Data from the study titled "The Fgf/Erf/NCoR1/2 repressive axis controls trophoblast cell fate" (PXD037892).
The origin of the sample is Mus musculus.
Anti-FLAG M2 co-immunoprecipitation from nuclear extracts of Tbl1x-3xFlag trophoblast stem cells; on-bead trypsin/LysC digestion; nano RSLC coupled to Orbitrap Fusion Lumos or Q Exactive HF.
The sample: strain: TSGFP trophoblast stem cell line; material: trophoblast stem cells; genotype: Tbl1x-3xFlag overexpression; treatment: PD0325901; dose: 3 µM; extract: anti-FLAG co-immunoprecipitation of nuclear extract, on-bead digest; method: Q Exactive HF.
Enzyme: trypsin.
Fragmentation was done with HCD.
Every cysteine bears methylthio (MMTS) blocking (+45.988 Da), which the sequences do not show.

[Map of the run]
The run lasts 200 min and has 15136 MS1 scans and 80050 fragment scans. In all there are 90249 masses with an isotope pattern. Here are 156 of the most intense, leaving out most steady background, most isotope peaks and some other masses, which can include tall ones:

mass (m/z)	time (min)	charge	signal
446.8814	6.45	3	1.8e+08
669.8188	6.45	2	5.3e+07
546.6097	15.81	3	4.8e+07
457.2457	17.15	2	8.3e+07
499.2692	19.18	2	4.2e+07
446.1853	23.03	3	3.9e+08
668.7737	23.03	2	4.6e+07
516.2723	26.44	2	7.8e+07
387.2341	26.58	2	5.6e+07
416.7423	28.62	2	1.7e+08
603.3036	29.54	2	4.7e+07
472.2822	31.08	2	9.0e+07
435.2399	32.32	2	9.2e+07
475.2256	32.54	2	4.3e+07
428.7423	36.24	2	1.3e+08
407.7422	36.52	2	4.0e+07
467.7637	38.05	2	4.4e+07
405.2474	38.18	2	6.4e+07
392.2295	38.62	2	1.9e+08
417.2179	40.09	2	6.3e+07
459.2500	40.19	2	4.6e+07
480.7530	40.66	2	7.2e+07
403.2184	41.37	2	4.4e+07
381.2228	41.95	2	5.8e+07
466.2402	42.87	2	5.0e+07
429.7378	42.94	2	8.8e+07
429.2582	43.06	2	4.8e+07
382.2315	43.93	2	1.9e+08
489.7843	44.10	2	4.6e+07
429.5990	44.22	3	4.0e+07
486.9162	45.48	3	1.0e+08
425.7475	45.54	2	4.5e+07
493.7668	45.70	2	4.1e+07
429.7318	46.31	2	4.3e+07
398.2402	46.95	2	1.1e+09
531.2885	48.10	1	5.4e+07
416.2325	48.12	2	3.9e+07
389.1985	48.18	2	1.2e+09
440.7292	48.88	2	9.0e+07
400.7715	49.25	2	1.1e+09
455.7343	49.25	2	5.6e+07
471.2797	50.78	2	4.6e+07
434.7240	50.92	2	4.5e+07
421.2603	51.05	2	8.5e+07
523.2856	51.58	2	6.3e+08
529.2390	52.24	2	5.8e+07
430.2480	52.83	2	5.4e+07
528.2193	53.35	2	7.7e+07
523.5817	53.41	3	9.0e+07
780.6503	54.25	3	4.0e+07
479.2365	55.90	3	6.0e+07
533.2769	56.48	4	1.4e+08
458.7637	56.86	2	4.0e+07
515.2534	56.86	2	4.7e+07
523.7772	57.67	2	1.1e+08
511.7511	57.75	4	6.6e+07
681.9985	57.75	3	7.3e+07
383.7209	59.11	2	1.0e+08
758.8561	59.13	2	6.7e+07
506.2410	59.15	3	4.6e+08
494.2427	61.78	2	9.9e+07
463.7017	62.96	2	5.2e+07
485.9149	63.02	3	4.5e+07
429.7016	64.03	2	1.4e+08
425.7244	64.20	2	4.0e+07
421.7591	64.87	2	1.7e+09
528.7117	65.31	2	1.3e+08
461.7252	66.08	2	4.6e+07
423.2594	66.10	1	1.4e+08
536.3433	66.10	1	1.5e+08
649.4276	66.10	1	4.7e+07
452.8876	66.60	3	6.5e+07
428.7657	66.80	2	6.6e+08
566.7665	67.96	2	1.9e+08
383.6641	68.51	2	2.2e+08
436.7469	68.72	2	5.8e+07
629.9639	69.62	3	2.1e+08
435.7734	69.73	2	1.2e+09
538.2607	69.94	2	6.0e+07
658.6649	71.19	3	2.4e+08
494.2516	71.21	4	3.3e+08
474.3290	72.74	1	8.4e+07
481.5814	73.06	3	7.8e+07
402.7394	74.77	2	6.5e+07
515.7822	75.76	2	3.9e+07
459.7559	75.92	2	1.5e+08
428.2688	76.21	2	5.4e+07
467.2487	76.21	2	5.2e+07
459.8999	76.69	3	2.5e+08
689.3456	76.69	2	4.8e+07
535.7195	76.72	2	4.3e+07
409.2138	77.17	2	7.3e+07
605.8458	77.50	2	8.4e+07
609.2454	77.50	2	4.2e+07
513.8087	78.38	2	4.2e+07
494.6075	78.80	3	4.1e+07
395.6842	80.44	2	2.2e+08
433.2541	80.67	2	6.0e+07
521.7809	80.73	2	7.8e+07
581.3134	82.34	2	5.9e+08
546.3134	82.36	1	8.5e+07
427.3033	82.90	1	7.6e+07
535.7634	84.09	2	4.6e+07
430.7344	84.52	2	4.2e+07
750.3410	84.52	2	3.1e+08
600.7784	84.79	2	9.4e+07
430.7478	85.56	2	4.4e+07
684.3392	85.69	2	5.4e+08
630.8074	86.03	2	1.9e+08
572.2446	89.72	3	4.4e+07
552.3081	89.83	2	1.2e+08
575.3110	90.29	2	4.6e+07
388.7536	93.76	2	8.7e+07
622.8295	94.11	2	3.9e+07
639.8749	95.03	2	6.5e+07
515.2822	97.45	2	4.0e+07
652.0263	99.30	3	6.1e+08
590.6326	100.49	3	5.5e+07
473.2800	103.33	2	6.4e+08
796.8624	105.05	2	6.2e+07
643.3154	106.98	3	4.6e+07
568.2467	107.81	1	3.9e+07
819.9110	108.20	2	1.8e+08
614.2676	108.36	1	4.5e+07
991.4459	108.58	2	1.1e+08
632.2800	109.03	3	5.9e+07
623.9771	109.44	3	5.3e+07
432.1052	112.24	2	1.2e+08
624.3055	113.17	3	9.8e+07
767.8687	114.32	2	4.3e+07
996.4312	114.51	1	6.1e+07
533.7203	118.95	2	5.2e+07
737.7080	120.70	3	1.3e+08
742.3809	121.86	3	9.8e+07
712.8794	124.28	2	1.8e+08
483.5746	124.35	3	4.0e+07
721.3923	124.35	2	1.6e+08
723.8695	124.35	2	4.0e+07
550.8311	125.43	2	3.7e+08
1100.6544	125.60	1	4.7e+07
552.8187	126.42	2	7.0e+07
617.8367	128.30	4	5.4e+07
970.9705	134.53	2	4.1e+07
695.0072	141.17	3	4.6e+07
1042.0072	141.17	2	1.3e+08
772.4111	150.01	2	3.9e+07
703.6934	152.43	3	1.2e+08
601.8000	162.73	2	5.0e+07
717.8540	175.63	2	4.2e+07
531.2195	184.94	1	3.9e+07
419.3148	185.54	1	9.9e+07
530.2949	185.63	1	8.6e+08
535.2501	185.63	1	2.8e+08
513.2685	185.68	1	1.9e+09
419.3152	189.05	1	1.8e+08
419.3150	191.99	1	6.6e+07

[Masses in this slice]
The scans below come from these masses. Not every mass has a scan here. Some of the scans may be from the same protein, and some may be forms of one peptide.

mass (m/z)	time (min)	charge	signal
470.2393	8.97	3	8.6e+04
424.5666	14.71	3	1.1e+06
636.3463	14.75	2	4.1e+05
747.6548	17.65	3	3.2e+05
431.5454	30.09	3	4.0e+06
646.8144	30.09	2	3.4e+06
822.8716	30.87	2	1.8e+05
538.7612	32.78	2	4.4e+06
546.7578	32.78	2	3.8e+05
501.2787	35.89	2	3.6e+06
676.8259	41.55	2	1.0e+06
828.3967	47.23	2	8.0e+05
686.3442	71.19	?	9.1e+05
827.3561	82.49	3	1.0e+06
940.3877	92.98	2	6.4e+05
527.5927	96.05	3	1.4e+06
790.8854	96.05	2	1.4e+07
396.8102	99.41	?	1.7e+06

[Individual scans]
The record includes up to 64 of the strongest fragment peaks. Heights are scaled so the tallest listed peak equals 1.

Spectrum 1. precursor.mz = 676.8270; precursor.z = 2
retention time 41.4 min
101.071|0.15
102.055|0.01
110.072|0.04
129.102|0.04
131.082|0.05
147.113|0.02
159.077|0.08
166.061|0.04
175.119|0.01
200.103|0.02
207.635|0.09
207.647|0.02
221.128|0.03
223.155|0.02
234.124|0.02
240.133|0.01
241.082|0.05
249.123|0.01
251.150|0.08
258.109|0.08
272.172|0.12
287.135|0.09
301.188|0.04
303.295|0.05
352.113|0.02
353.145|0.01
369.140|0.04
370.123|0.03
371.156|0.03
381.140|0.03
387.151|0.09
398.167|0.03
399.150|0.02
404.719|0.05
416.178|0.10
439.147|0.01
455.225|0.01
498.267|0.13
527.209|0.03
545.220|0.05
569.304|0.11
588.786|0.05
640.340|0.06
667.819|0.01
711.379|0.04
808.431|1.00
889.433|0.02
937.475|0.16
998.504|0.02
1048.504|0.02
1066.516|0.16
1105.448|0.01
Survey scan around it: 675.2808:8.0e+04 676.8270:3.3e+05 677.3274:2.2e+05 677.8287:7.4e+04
Peptide: SAQEEPAAAPEPR (high)
Source protein: Serine/arginine repetitive matrix protein 1 (Srrm1, Q52KI8)
Marked peaks:
  175.12 y1
  272.17 y2
  498.27 y4
  569.30 y5
  640.34 y6
  711.38 y7
  808.43 y8
  404.72 y8 2+
  937.48 y9
  1066.52 y10
  159.08 b2
  287.14 b3
  416.18 b4
  545.22 b5
  1048.50 y10-H2O
  588.79 y11-H2O 2+
  398.17 b4-H2O
  399.15 b4-NH3
  527.21 b5-H2O
  131.08 a2
  667.82 parent-H2O 2+
  200.10 internal AQ
  240.13 internal PAA
  258.11 internal QE
  369.14 internal QEE-H2O
  387.15 internal QEE
  101.07 Imm-Q
  102.06 Imm-E

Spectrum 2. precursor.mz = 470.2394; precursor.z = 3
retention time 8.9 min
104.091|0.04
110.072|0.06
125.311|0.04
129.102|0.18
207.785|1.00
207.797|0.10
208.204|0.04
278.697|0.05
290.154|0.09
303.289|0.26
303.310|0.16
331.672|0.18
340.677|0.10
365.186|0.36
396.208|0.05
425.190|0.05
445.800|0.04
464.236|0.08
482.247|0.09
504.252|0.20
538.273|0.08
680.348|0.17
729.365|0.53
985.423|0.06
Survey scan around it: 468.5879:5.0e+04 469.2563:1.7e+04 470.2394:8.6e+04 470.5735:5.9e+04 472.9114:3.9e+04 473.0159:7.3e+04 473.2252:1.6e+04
Peptide: TRHSPTPQQSNR (fairly high)
Source protein: Serine/arginine repetitive matrix protein 1 (Srrm1, Q52KI8)
Marked peaks:
  504.25 y4
  729.37 y6
  365.19 y6 2+
  464.24 y8 2+
  482.25 b4
  290.15 b5 2+
  680.35 b6
  340.68 b6 2+
  331.67 b6-H2O 2+
  110.07 Imm-H

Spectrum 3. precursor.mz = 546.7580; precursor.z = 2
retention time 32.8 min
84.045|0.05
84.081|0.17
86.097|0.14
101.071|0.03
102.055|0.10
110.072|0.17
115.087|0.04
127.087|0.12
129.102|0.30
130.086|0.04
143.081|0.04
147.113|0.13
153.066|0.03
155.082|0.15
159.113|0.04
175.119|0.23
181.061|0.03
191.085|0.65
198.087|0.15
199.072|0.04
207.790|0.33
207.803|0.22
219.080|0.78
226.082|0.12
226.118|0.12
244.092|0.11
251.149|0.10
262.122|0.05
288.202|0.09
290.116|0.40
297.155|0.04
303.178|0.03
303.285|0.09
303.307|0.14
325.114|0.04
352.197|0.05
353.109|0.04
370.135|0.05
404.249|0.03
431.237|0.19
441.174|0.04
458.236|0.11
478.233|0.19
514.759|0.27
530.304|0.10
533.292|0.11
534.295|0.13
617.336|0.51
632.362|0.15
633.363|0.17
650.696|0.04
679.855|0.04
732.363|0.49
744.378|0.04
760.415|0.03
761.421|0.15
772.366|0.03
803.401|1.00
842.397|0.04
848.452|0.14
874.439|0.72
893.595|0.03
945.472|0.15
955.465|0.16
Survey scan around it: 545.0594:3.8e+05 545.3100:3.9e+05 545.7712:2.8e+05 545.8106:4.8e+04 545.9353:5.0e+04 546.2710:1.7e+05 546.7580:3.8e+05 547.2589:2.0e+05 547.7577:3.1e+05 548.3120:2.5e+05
Peptide: M(+15.99)AAADSVQQR (high)
Source protein: Serine/arginine repetitive matrix protein 1 (Srrm1, Q52KI8)
Marked peaks:
  175.12 y1
  303.18 y2
  431.24 y3
  530.30 y4
  617.34 y5
  732.36 y6
  803.40 y7
  874.44 y8
  945.47 y9
  219.08 b2
  290.12 b3
  155.08 b2-CH4SO
  226.12 b3-CH4SO
  297.16 b4-CH4SO
  191.09 a2
  262.12 a3
  514.76 parent-CH4SO 2+
  115.09 internal AA-CO
  143.08 internal AA
  84.05 Imm-Q-NH3
  101.07 Imm-Q
Looks chimeric with: ENSGAVEASVK/2 at m/z 545.77, with y1 147.11, b2 244.09, y4 404.25, y5 533.29, y6 632.36, y8 760.42

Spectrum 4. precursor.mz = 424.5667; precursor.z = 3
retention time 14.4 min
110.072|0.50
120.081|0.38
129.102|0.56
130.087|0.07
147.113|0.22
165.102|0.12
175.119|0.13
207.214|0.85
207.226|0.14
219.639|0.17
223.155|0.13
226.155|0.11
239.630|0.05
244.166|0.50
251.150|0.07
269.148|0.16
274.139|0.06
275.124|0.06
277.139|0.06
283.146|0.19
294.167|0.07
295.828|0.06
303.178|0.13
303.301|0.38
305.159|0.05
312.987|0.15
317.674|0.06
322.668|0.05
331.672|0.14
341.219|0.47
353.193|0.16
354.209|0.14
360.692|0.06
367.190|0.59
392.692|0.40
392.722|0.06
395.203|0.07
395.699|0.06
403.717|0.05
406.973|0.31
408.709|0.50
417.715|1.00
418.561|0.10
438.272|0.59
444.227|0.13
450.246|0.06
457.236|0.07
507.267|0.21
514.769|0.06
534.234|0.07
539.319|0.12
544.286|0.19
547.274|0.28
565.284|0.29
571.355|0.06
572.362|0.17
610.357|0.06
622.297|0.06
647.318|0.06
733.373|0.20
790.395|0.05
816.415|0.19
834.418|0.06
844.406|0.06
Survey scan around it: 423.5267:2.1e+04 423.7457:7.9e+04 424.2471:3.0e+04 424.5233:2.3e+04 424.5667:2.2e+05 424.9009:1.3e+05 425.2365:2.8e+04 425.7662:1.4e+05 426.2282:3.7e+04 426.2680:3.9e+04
Peptide: HRPSSPATPPPK (high)
Source protein: Serine/arginine repetitive matrix protein 1 (Srrm1, Q52KI8)
Marked peaks:
  147.11 y1
  244.17 y2
  341.22 y3
  438.27 y4
  219.64 y4 2+
  539.32 y5
  610.36 y6
  354.21 y7 2+
  294.17 b2
  239.63 b4 2+
  565.28 b5
  283.15 b5 2+
  331.67 b6 2+
  733.37 b7
  367.19 b7 2+
  834.42 b8
  417.72 b8 2+
  514.77 b10 2+
  129.10 y1-H2O
  130.09 y1-NH3
  226.16 y2-H2O
  277.14 b2-NH3
  547.27 b5-H2O
  274.14 b5-H2O 2+
  322.67 b6-H2O 2+
  816.42 b8-H2O
  408.71 b8-H2O 2+
  457.24 b9-H2O 2+
  418.56 parent-H2O 3+
  110.07 Imm-H

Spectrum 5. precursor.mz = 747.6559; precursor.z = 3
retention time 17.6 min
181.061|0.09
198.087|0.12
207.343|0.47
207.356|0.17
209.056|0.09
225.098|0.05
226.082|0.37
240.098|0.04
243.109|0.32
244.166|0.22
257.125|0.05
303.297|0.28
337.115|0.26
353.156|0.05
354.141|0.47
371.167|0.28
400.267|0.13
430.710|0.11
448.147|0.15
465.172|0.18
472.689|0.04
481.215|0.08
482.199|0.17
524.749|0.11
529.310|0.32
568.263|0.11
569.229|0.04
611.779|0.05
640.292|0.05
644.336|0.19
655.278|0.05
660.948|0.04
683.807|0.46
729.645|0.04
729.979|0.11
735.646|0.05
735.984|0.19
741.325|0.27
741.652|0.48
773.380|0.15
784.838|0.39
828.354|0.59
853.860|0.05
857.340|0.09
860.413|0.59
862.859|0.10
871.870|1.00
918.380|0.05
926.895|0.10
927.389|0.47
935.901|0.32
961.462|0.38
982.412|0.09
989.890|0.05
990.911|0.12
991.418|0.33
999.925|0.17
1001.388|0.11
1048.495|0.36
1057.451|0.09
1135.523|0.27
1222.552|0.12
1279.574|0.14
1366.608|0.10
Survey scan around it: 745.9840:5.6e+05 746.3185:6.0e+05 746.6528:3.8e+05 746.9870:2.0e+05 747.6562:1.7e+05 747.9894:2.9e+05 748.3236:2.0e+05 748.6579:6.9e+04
Peptide: QNQQSSSDSGSSSTSEDERPK (high)
Source protein: Serine/arginine repetitive matrix protein 1 (Srrm1, Q52KI8)
Marked peaks:
  244.17 y2
  400.27 y3
  529.31 y4
  644.34 y5
  773.38 y6
  860.41 y7
  430.71 y7 2+
  961.46 y8
  1048.50 y9
  524.75 y9 2+
  1135.52 y10
  568.26 y10 2+
  1222.55 y11
  611.78 y11 2+
  1279.57 y12
  640.29 y12 2+
  1366.61 y13
  683.81 y13 2+
  741.33 y14 2+
  784.84 y15 2+
  828.35 y16 2+
  871.87 y17 2+
  935.90 y18 2+
  999.93 y19 2+
  243.11 b2
  371.17 b3
  862.86 y17-H2O 2+
  926.90 y18-H2O 2+
  927.39 y18-NH3 2+
  991.42 y19-NH3 2+
  225.10 b2-H2O
  226.08 b2-NH3
  353.16 b3-H2O
  354.14 b3-NH3
  481.22 b4-H2O
  482.20 b4-NH3
  569.23 b5-NH3
  655.28 b6-H2O
  857.34 b8-H2O
  1001.39 b10-H2O
  741.65 parent-H2O 3+
  257.13 internal QQ

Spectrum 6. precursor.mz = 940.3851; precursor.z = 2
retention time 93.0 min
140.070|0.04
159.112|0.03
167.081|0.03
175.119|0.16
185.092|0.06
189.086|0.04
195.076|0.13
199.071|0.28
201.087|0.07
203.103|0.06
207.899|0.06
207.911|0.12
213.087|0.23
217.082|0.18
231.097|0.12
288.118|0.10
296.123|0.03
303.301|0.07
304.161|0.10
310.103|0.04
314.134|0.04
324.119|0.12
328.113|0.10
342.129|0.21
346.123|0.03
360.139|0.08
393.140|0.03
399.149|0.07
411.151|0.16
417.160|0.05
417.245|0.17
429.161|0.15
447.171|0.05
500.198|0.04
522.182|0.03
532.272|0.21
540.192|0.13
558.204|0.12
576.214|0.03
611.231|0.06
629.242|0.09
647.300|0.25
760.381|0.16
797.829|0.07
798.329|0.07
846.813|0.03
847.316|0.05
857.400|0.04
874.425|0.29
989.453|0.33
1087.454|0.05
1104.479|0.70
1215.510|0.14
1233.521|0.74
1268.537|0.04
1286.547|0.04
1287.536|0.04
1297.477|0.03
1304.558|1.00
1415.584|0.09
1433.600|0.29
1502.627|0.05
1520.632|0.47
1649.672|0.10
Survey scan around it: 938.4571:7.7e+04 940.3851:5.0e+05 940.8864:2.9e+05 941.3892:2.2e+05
Peptide: ETESEAEDDNLDDLER (high)
Source protein: Serine/arginine repetitive matrix protein 1 (Srrm1, Q52KI8)
Marked peaks:
  175.12 y1
  304.16 y2
  417.25 y3
  532.27 y4
  647.30 y5
  760.38 y6
  874.43 y7
  989.45 y8
  1104.48 y9
  1233.52 y10
  1304.56 y11
  1433.60 y12
  1520.63 y13
  1649.67 y14
  231.10 b2
  360.14 b3
  447.17 b4
  576.21 b5
  857.40 y7-NH3
  1087.45 y9-NH3
  1215.51 y10-H2O
  1286.55 y11-H2O
  1287.54 y11-NH3
  1415.58 y12-H2O
  1502.63 y13-H2O
  213.09 b2-H2O
  342.13 b3-H2O
  429.16 b4-H2O
  558.20 b5-H2O
  629.24 b6-H2O
  203.10 a2
  189.09 internal ES-CO
  199.07 internal ES-H2O
  201.09 internal EA
  217.08 internal ES
  288.12 internal SEA
  328.11 internal ESE-H2O
  346.12 internal ESE
  417.16 internal ESEA

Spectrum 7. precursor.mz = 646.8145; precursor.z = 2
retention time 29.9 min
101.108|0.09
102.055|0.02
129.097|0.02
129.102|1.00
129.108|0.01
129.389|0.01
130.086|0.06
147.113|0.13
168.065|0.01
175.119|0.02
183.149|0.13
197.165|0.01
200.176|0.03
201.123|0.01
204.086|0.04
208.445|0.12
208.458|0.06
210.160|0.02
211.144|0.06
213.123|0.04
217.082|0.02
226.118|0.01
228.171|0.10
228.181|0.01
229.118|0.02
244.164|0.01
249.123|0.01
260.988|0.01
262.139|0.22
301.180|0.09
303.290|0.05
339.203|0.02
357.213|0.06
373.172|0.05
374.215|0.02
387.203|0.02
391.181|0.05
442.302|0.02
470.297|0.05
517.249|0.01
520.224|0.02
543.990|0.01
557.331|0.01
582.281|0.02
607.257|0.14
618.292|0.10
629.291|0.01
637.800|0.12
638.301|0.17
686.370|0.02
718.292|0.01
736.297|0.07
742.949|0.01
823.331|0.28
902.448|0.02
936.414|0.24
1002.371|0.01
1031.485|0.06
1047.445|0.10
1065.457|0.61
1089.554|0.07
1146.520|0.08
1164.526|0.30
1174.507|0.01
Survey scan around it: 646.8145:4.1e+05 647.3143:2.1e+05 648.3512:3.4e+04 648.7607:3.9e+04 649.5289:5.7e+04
Peptide: KVELSESEEDK (high)
Source protein: Serine/arginine repetitive matrix protein 1 (Srrm1, Q52KI8)
Marked peaks:
  147.11 y1
  262.14 y2
  391.18 y3
  520.22 y4
  607.26 y5
  736.30 y6
  823.33 y7
  936.41 y8
  1065.46 y9
  1164.53 y10
  228.17 b2
  357.21 b3
  470.30 b4
  557.33 b5
  686.37 b6
  387.20 b7 2+
  902.45 b8
  1031.49 b9
  1146.52 b10
  129.10 y1-H2O
  130.09 y1-NH3
  373.17 y3-H2O
  718.29 y6-H2O
  1047.45 y9-H2O
  210.16 b2-H2O
  211.14 b2-NH3
  339.20 b3-H2O
  101.11 a1
  200.18 a2
  442.30 a4
  638.30 parent-NH3 2+
  201.12 internal LS
  217.08 internal SE
  229.12 internal VE
  102.06 Imm-E

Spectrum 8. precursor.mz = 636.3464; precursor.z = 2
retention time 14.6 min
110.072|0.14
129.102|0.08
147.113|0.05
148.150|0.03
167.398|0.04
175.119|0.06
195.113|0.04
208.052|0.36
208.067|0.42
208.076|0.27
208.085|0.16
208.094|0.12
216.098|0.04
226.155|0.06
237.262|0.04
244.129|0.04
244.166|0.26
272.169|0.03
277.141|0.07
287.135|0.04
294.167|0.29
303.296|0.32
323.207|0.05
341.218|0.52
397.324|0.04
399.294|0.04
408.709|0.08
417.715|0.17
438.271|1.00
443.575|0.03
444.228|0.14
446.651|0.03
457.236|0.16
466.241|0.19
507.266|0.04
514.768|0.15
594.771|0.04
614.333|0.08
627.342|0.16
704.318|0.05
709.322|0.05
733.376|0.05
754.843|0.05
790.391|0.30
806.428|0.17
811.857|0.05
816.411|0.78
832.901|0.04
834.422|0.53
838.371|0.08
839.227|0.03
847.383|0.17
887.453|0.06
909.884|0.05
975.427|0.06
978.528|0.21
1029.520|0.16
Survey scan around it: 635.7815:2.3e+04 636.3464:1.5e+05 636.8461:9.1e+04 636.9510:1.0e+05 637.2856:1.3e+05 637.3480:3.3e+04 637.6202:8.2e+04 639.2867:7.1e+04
Same neutral mass as scan 4, in a different charge state and at about the same time. Recurring here: scan 4's b7, b8, b8 2+, b10 2+, y1, y2, y3 and y4.
Peptide: HRPSSPATPPPK (high)
Source protein: Serine/arginine repetitive matrix protein 1 (Srrm1, Q52KI8)
Marked peaks:
  147.11 y1
  244.17 y2
  341.22 y3
  438.27 y4
  978.53 y10
  294.17 b2
  733.38 b7
  834.42 b8
  417.72 b8 2+
  466.24 b9 2+
  514.77 b10 2+
  129.10 y1-H2O
  226.16 y2-H2O
  323.21 y3-H2O
  277.14 b2-NH3
  816.41 b8-H2O
  408.71 b8-H2O 2+
  457.24 b9-H2O 2+
  806.43 a8
  627.34 parent-H2O 2+
  195.11 internal PP
  110.07 Imm-H

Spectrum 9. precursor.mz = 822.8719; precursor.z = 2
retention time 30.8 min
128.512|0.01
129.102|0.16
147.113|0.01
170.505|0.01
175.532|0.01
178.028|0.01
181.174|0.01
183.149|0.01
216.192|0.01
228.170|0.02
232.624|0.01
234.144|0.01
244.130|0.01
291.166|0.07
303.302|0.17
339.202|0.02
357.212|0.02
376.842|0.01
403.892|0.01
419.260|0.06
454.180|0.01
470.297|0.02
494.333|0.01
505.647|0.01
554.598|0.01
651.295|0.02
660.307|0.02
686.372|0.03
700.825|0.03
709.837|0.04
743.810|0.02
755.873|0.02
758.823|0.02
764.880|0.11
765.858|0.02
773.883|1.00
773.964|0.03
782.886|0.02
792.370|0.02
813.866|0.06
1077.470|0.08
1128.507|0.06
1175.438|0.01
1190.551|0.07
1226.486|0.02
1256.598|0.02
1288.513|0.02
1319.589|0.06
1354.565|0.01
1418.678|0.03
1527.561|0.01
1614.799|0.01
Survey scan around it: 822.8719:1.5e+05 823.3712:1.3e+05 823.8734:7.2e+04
Compared with scan 7, this peptide measures about 352.11 Da heavier. The peaks in common include scan 7's b2, b3, b4, b6 and y1. Shifted by that mass: that scan's y7 to 1175.44 (y10 here), y8 to 1288.51 (y11 here).
Peptide: KVELSES(+79.97)EEDKGSK (fairly high)
Source protein: Serine/arginine repetitive matrix protein 1 (Srrm1, Q52KI8)
Marked peaks:
  147.11 y1
  234.14 y2
  291.17 y3
  419.26 y4
  792.37 y7
  1175.44 y10
  1288.51 y11
  758.82 y13 2+
  228.17 b2
  357.21 b3
  470.30 b4
  686.37 b6
  1226.49 b10
  1354.57 b11
  129.10 y1-H2O
  1077.47 y10-H3PO4
  1190.55 y11-H3PO4
  1319.59 y12-H3PO4
  660.31 y12-H3PO4 2+
  1418.68 y13-H3PO4
  709.84 y13-H3PO4 2+
  339.20 b3-H2O
  1128.51 b10-H3PO4
  1256.60 b11-H3PO4
  700.83 b13-H3PO4 2+
  773.88 parent-H3PO4 2+
  813.87 parent-H2O 2+
  244.13 internal DK

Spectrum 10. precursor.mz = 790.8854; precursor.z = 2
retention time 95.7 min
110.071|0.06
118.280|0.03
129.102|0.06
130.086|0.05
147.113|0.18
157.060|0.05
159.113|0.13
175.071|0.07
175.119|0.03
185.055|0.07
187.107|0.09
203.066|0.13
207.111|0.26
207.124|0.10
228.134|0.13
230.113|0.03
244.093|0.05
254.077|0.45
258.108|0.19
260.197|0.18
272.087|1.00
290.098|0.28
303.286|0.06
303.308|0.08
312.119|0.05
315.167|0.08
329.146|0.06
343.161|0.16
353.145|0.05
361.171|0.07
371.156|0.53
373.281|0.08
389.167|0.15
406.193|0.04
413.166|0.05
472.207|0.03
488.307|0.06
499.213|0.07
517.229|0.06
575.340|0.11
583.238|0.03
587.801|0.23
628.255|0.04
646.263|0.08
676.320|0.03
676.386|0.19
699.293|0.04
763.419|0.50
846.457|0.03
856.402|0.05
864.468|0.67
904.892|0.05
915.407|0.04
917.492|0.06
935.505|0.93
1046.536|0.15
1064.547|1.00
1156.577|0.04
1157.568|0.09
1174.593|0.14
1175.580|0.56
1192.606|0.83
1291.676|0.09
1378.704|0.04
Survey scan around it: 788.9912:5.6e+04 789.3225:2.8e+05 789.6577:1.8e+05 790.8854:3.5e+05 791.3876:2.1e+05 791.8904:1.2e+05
Peptide: DSSVQEATSTSDILK (high)
Source protein: Serine/arginine repetitive matrix protein 1 (Srrm1, Q52KI8)
Marked peaks:
  147.11 y1
  260.20 y2
  373.28 y3
  488.31 y4
  575.34 y5
  676.39 y6
  763.42 y7
  864.47 y8
  935.51 y9
  1064.55 y10
  1192.61 y11
  1291.68 y12
  1378.70 y13
  203.07 b2
  290.10 b3
  389.17 b4
  517.23 b5
  646.26 b6
  129.10 y1-H2O
  130.09 y1-NH3
  846.46 y8-H2O
  917.49 y9-H2O
  1046.54 y10-H2O
  1174.59 y11-H2O
  1175.58 y11-NH3
  587.80 y11-H2O 2+
  185.06 b2-H2O
  272.09 b3-H2O
  371.16 b4-H2O
  499.21 b5-H2O
  628.26 b6-H2O
  699.29 b7-H2O
  175.07 a2
  361.17 a4
  159.11 internal SV-CO
  187.11 internal SV
  228.13 internal VQ
  230.11 internal QE-CO
  258.11 internal QE
  315.17 internal SVQ
  329.15 internal QEA

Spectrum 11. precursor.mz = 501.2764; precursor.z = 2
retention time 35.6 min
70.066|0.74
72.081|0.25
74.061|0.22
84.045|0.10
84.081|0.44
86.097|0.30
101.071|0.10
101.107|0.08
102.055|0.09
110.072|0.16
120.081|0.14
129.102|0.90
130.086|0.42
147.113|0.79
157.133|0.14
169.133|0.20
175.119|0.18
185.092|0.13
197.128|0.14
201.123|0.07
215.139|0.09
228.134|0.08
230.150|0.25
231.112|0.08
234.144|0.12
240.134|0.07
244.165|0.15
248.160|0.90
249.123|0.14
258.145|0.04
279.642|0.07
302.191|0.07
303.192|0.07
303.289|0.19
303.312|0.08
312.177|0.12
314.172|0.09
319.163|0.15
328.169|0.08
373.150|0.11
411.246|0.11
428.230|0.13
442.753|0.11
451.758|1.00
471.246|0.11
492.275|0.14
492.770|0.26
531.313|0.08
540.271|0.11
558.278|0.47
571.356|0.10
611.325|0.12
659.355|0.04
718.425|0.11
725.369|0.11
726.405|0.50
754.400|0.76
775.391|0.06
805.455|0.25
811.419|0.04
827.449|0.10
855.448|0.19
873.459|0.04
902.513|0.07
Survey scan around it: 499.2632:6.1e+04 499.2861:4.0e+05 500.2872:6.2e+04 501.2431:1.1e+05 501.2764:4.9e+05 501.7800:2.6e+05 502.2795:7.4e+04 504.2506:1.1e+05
Peptide: RWQSPVTK (fairly high)
Source protein: Serine/arginine repetitive matrix protein 1 (Srrm1, Q52KI8)
Marked peaks:
  147.11 y1
  248.16 y2
  531.31 y5
  471.25 b3
  558.28 b4
  279.64 b4 2+
  328.17 b5 2+
  754.40 b6
  855.45 b7
  428.23 b7 2+
  129.10 y1-H2O
  130.09 y1-NH3
  230.15 y2-H2O
  540.27 b4-H2O
  319.16 b5-H2O 2+
  726.41 a6
  827.45 a7
  492.28 parent-H2O 2+
  492.77 parent-NH3 2+
  169.13 internal PV-CO
  185.09 internal SP
  197.13 internal PV
  201.12 internal VT
  70.07 Imm-P
  72.08 Imm-V
  74.06 Imm-T
  84.05 Imm-Q-NH3
  84.08 Imm-K-NH3
  101.07 Imm-Q
  101.11 Imm-K

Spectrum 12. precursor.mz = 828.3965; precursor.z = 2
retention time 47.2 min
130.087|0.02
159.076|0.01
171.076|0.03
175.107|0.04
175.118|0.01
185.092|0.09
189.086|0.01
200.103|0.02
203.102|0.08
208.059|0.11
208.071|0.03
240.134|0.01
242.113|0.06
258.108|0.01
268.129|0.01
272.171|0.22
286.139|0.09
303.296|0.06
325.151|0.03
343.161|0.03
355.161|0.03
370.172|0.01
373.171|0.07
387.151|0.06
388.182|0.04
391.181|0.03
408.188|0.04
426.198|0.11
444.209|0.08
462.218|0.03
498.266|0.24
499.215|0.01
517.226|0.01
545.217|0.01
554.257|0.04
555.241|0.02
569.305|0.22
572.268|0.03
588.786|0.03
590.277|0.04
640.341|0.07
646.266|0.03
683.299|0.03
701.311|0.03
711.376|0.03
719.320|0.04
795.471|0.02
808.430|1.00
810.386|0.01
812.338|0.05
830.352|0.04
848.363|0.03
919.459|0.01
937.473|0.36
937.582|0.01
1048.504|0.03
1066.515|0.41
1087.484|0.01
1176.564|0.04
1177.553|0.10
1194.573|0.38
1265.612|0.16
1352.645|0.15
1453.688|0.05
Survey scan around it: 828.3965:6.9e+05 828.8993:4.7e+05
Compared with scan 1, this peptide measures about 303.14 Da heavier. Recurring here: scan 1's y2, y4, y5, y6, y7, y8, y9 and y10. Moved by the same mass: scan 1's b2 to 462.22 (b5 here), b3 to 590.28 (b6 here), b4 to 719.32 (b7 here), b5 to 848.36 (b8 here).
Peptide: TTTSAQEEPAAAPEPR (high)
Source protein: Serine/arginine repetitive matrix protein 1 (Srrm1, Q52KI8)
Marked peaks:
  175.12 y1
  272.17 y2
  498.27 y4
  569.31 y5
  640.34 y6
  711.38 y7
  808.43 y8
  937.47 y9
  1066.52 y10
  1194.57 y11
  1265.61 y12
  1352.65 y13
  1453.69 y14
  203.10 b2
  391.18 b4
  462.22 b5
  590.28 b6
  719.32 b7
  848.36 b8
  1087.48 b11
  919.46 y9-H2O
  1048.50 y10-H2O
  1176.56 y11-H2O
  1177.55 y11-NH3
  588.79 y11-H2O 2+
  185.09 b2-H2O
  286.14 b3-H2O
  373.17 b4-H2O
  444.21 b5-H2O
  572.27 b6-H2O
  701.31 b7-H2O
  830.35 b8-H2O
  175.11 a2
  159.08 internal SA
  171.08 internal TS-H2O
  189.09 internal TS
  200.10 internal AQ
  240.13 internal PAA
  258.11 internal QE
  387.15 internal QEE
  388.18 internal TSAQ

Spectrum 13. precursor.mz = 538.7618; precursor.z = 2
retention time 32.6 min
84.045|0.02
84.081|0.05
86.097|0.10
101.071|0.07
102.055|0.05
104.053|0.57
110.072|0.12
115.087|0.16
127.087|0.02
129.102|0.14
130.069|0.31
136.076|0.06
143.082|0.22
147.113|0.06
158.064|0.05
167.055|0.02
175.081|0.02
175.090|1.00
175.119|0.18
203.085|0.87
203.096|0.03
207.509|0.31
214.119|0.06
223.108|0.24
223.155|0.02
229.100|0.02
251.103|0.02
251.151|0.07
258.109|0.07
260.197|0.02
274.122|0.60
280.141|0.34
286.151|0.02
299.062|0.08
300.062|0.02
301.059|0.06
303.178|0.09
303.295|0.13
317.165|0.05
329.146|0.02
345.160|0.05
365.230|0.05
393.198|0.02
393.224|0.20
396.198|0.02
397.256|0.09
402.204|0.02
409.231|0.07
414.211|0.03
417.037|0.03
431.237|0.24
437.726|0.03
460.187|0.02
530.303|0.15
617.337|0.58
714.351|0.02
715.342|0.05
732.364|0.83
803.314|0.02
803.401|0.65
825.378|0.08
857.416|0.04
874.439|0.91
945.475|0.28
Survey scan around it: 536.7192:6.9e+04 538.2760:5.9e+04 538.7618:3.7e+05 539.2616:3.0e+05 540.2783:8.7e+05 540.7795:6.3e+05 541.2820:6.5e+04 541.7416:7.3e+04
Relative to scan 3, the neutral mass is about 15.99 Da lighter. Shared peaks include that scan's y2, y3, y4, y5, y6, y7, y8 and y9. Shifted by that mass: that scan's b2 to 203.09, b3 to 274.12.
Peptide: MAAADSVQQR (high)
Source protein: Serine/arginine repetitive matrix protein 1 (Srrm1, Q52KI8)
Marked peaks:
  175.12 y1
  303.18 y2
  431.24 y3
  530.30 y4
  617.34 y5
  732.36 y6
  803.40 y7
  402.20 y7 2+
  874.44 y8
  437.73 y8 2+
  945.48 y9
  203.09 b2
  274.12 b3
  345.16 b4
  460.19 b5
  286.15 y2-NH3
  414.21 y3-NH3
  714.35 y6-H2O
  715.34 y6-NH3
  393.20 y7-H2O 2+
  857.42 y8-NH3
  175.09 a2
  317.17 a4
  115.09 internal AA-CO
  143.08 internal AA
  214.12 internal AAA
  258.11 internal AAD
  329.15 internal AAAD
  84.05 Imm-Q-NH3
  101.07 Imm-Q
  104.05 Imm-M

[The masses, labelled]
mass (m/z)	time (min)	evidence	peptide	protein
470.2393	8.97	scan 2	TRHSPTPQQSNR	Srrm1
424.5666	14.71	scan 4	HRPSSPATPPPK	Srrm1
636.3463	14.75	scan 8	HRPSSPATPPPK	Srrm1
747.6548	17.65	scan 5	QNQQSSSDSGSSSTSEDERPK	Srrm1
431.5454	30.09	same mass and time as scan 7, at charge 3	KVELSESEEDK	Srrm1
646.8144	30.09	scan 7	KVELSESEEDK	Srrm1
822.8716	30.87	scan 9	KVELSES(+79.97)EEDKGSK	Srrm1
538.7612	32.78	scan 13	MAAADSVQQR	Srrm1
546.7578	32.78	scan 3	M(+15.99)AAADSVQQR	Srrm1
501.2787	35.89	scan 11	RWQSPVTK	Srrm1
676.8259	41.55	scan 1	SAQEEPAAAPEPR	Srrm1
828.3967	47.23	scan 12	TTTSAQEEPAAAPEPR	Srrm1
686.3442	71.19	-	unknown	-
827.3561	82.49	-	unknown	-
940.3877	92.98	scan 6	ETESEAEDDNLDDLER	Srrm1
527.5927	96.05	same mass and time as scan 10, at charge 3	DSSVQEATSTSDILK	Srrm1
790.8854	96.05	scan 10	DSSVQEATSTSDILK	Srrm1
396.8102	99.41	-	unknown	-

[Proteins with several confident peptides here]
- Scans 1, 2, 3, 4, 5, 6, 7, 8, 9, 10, 11, 12 and 13: 11 peptides of Serine/arginine repetitive matrix protein 1 (Srrm1, Q52KI8). These scans cover residues 232-246, 397-420, 457-480, 486-506, 547-554, 895-910 and 912-927 of its 946 residues.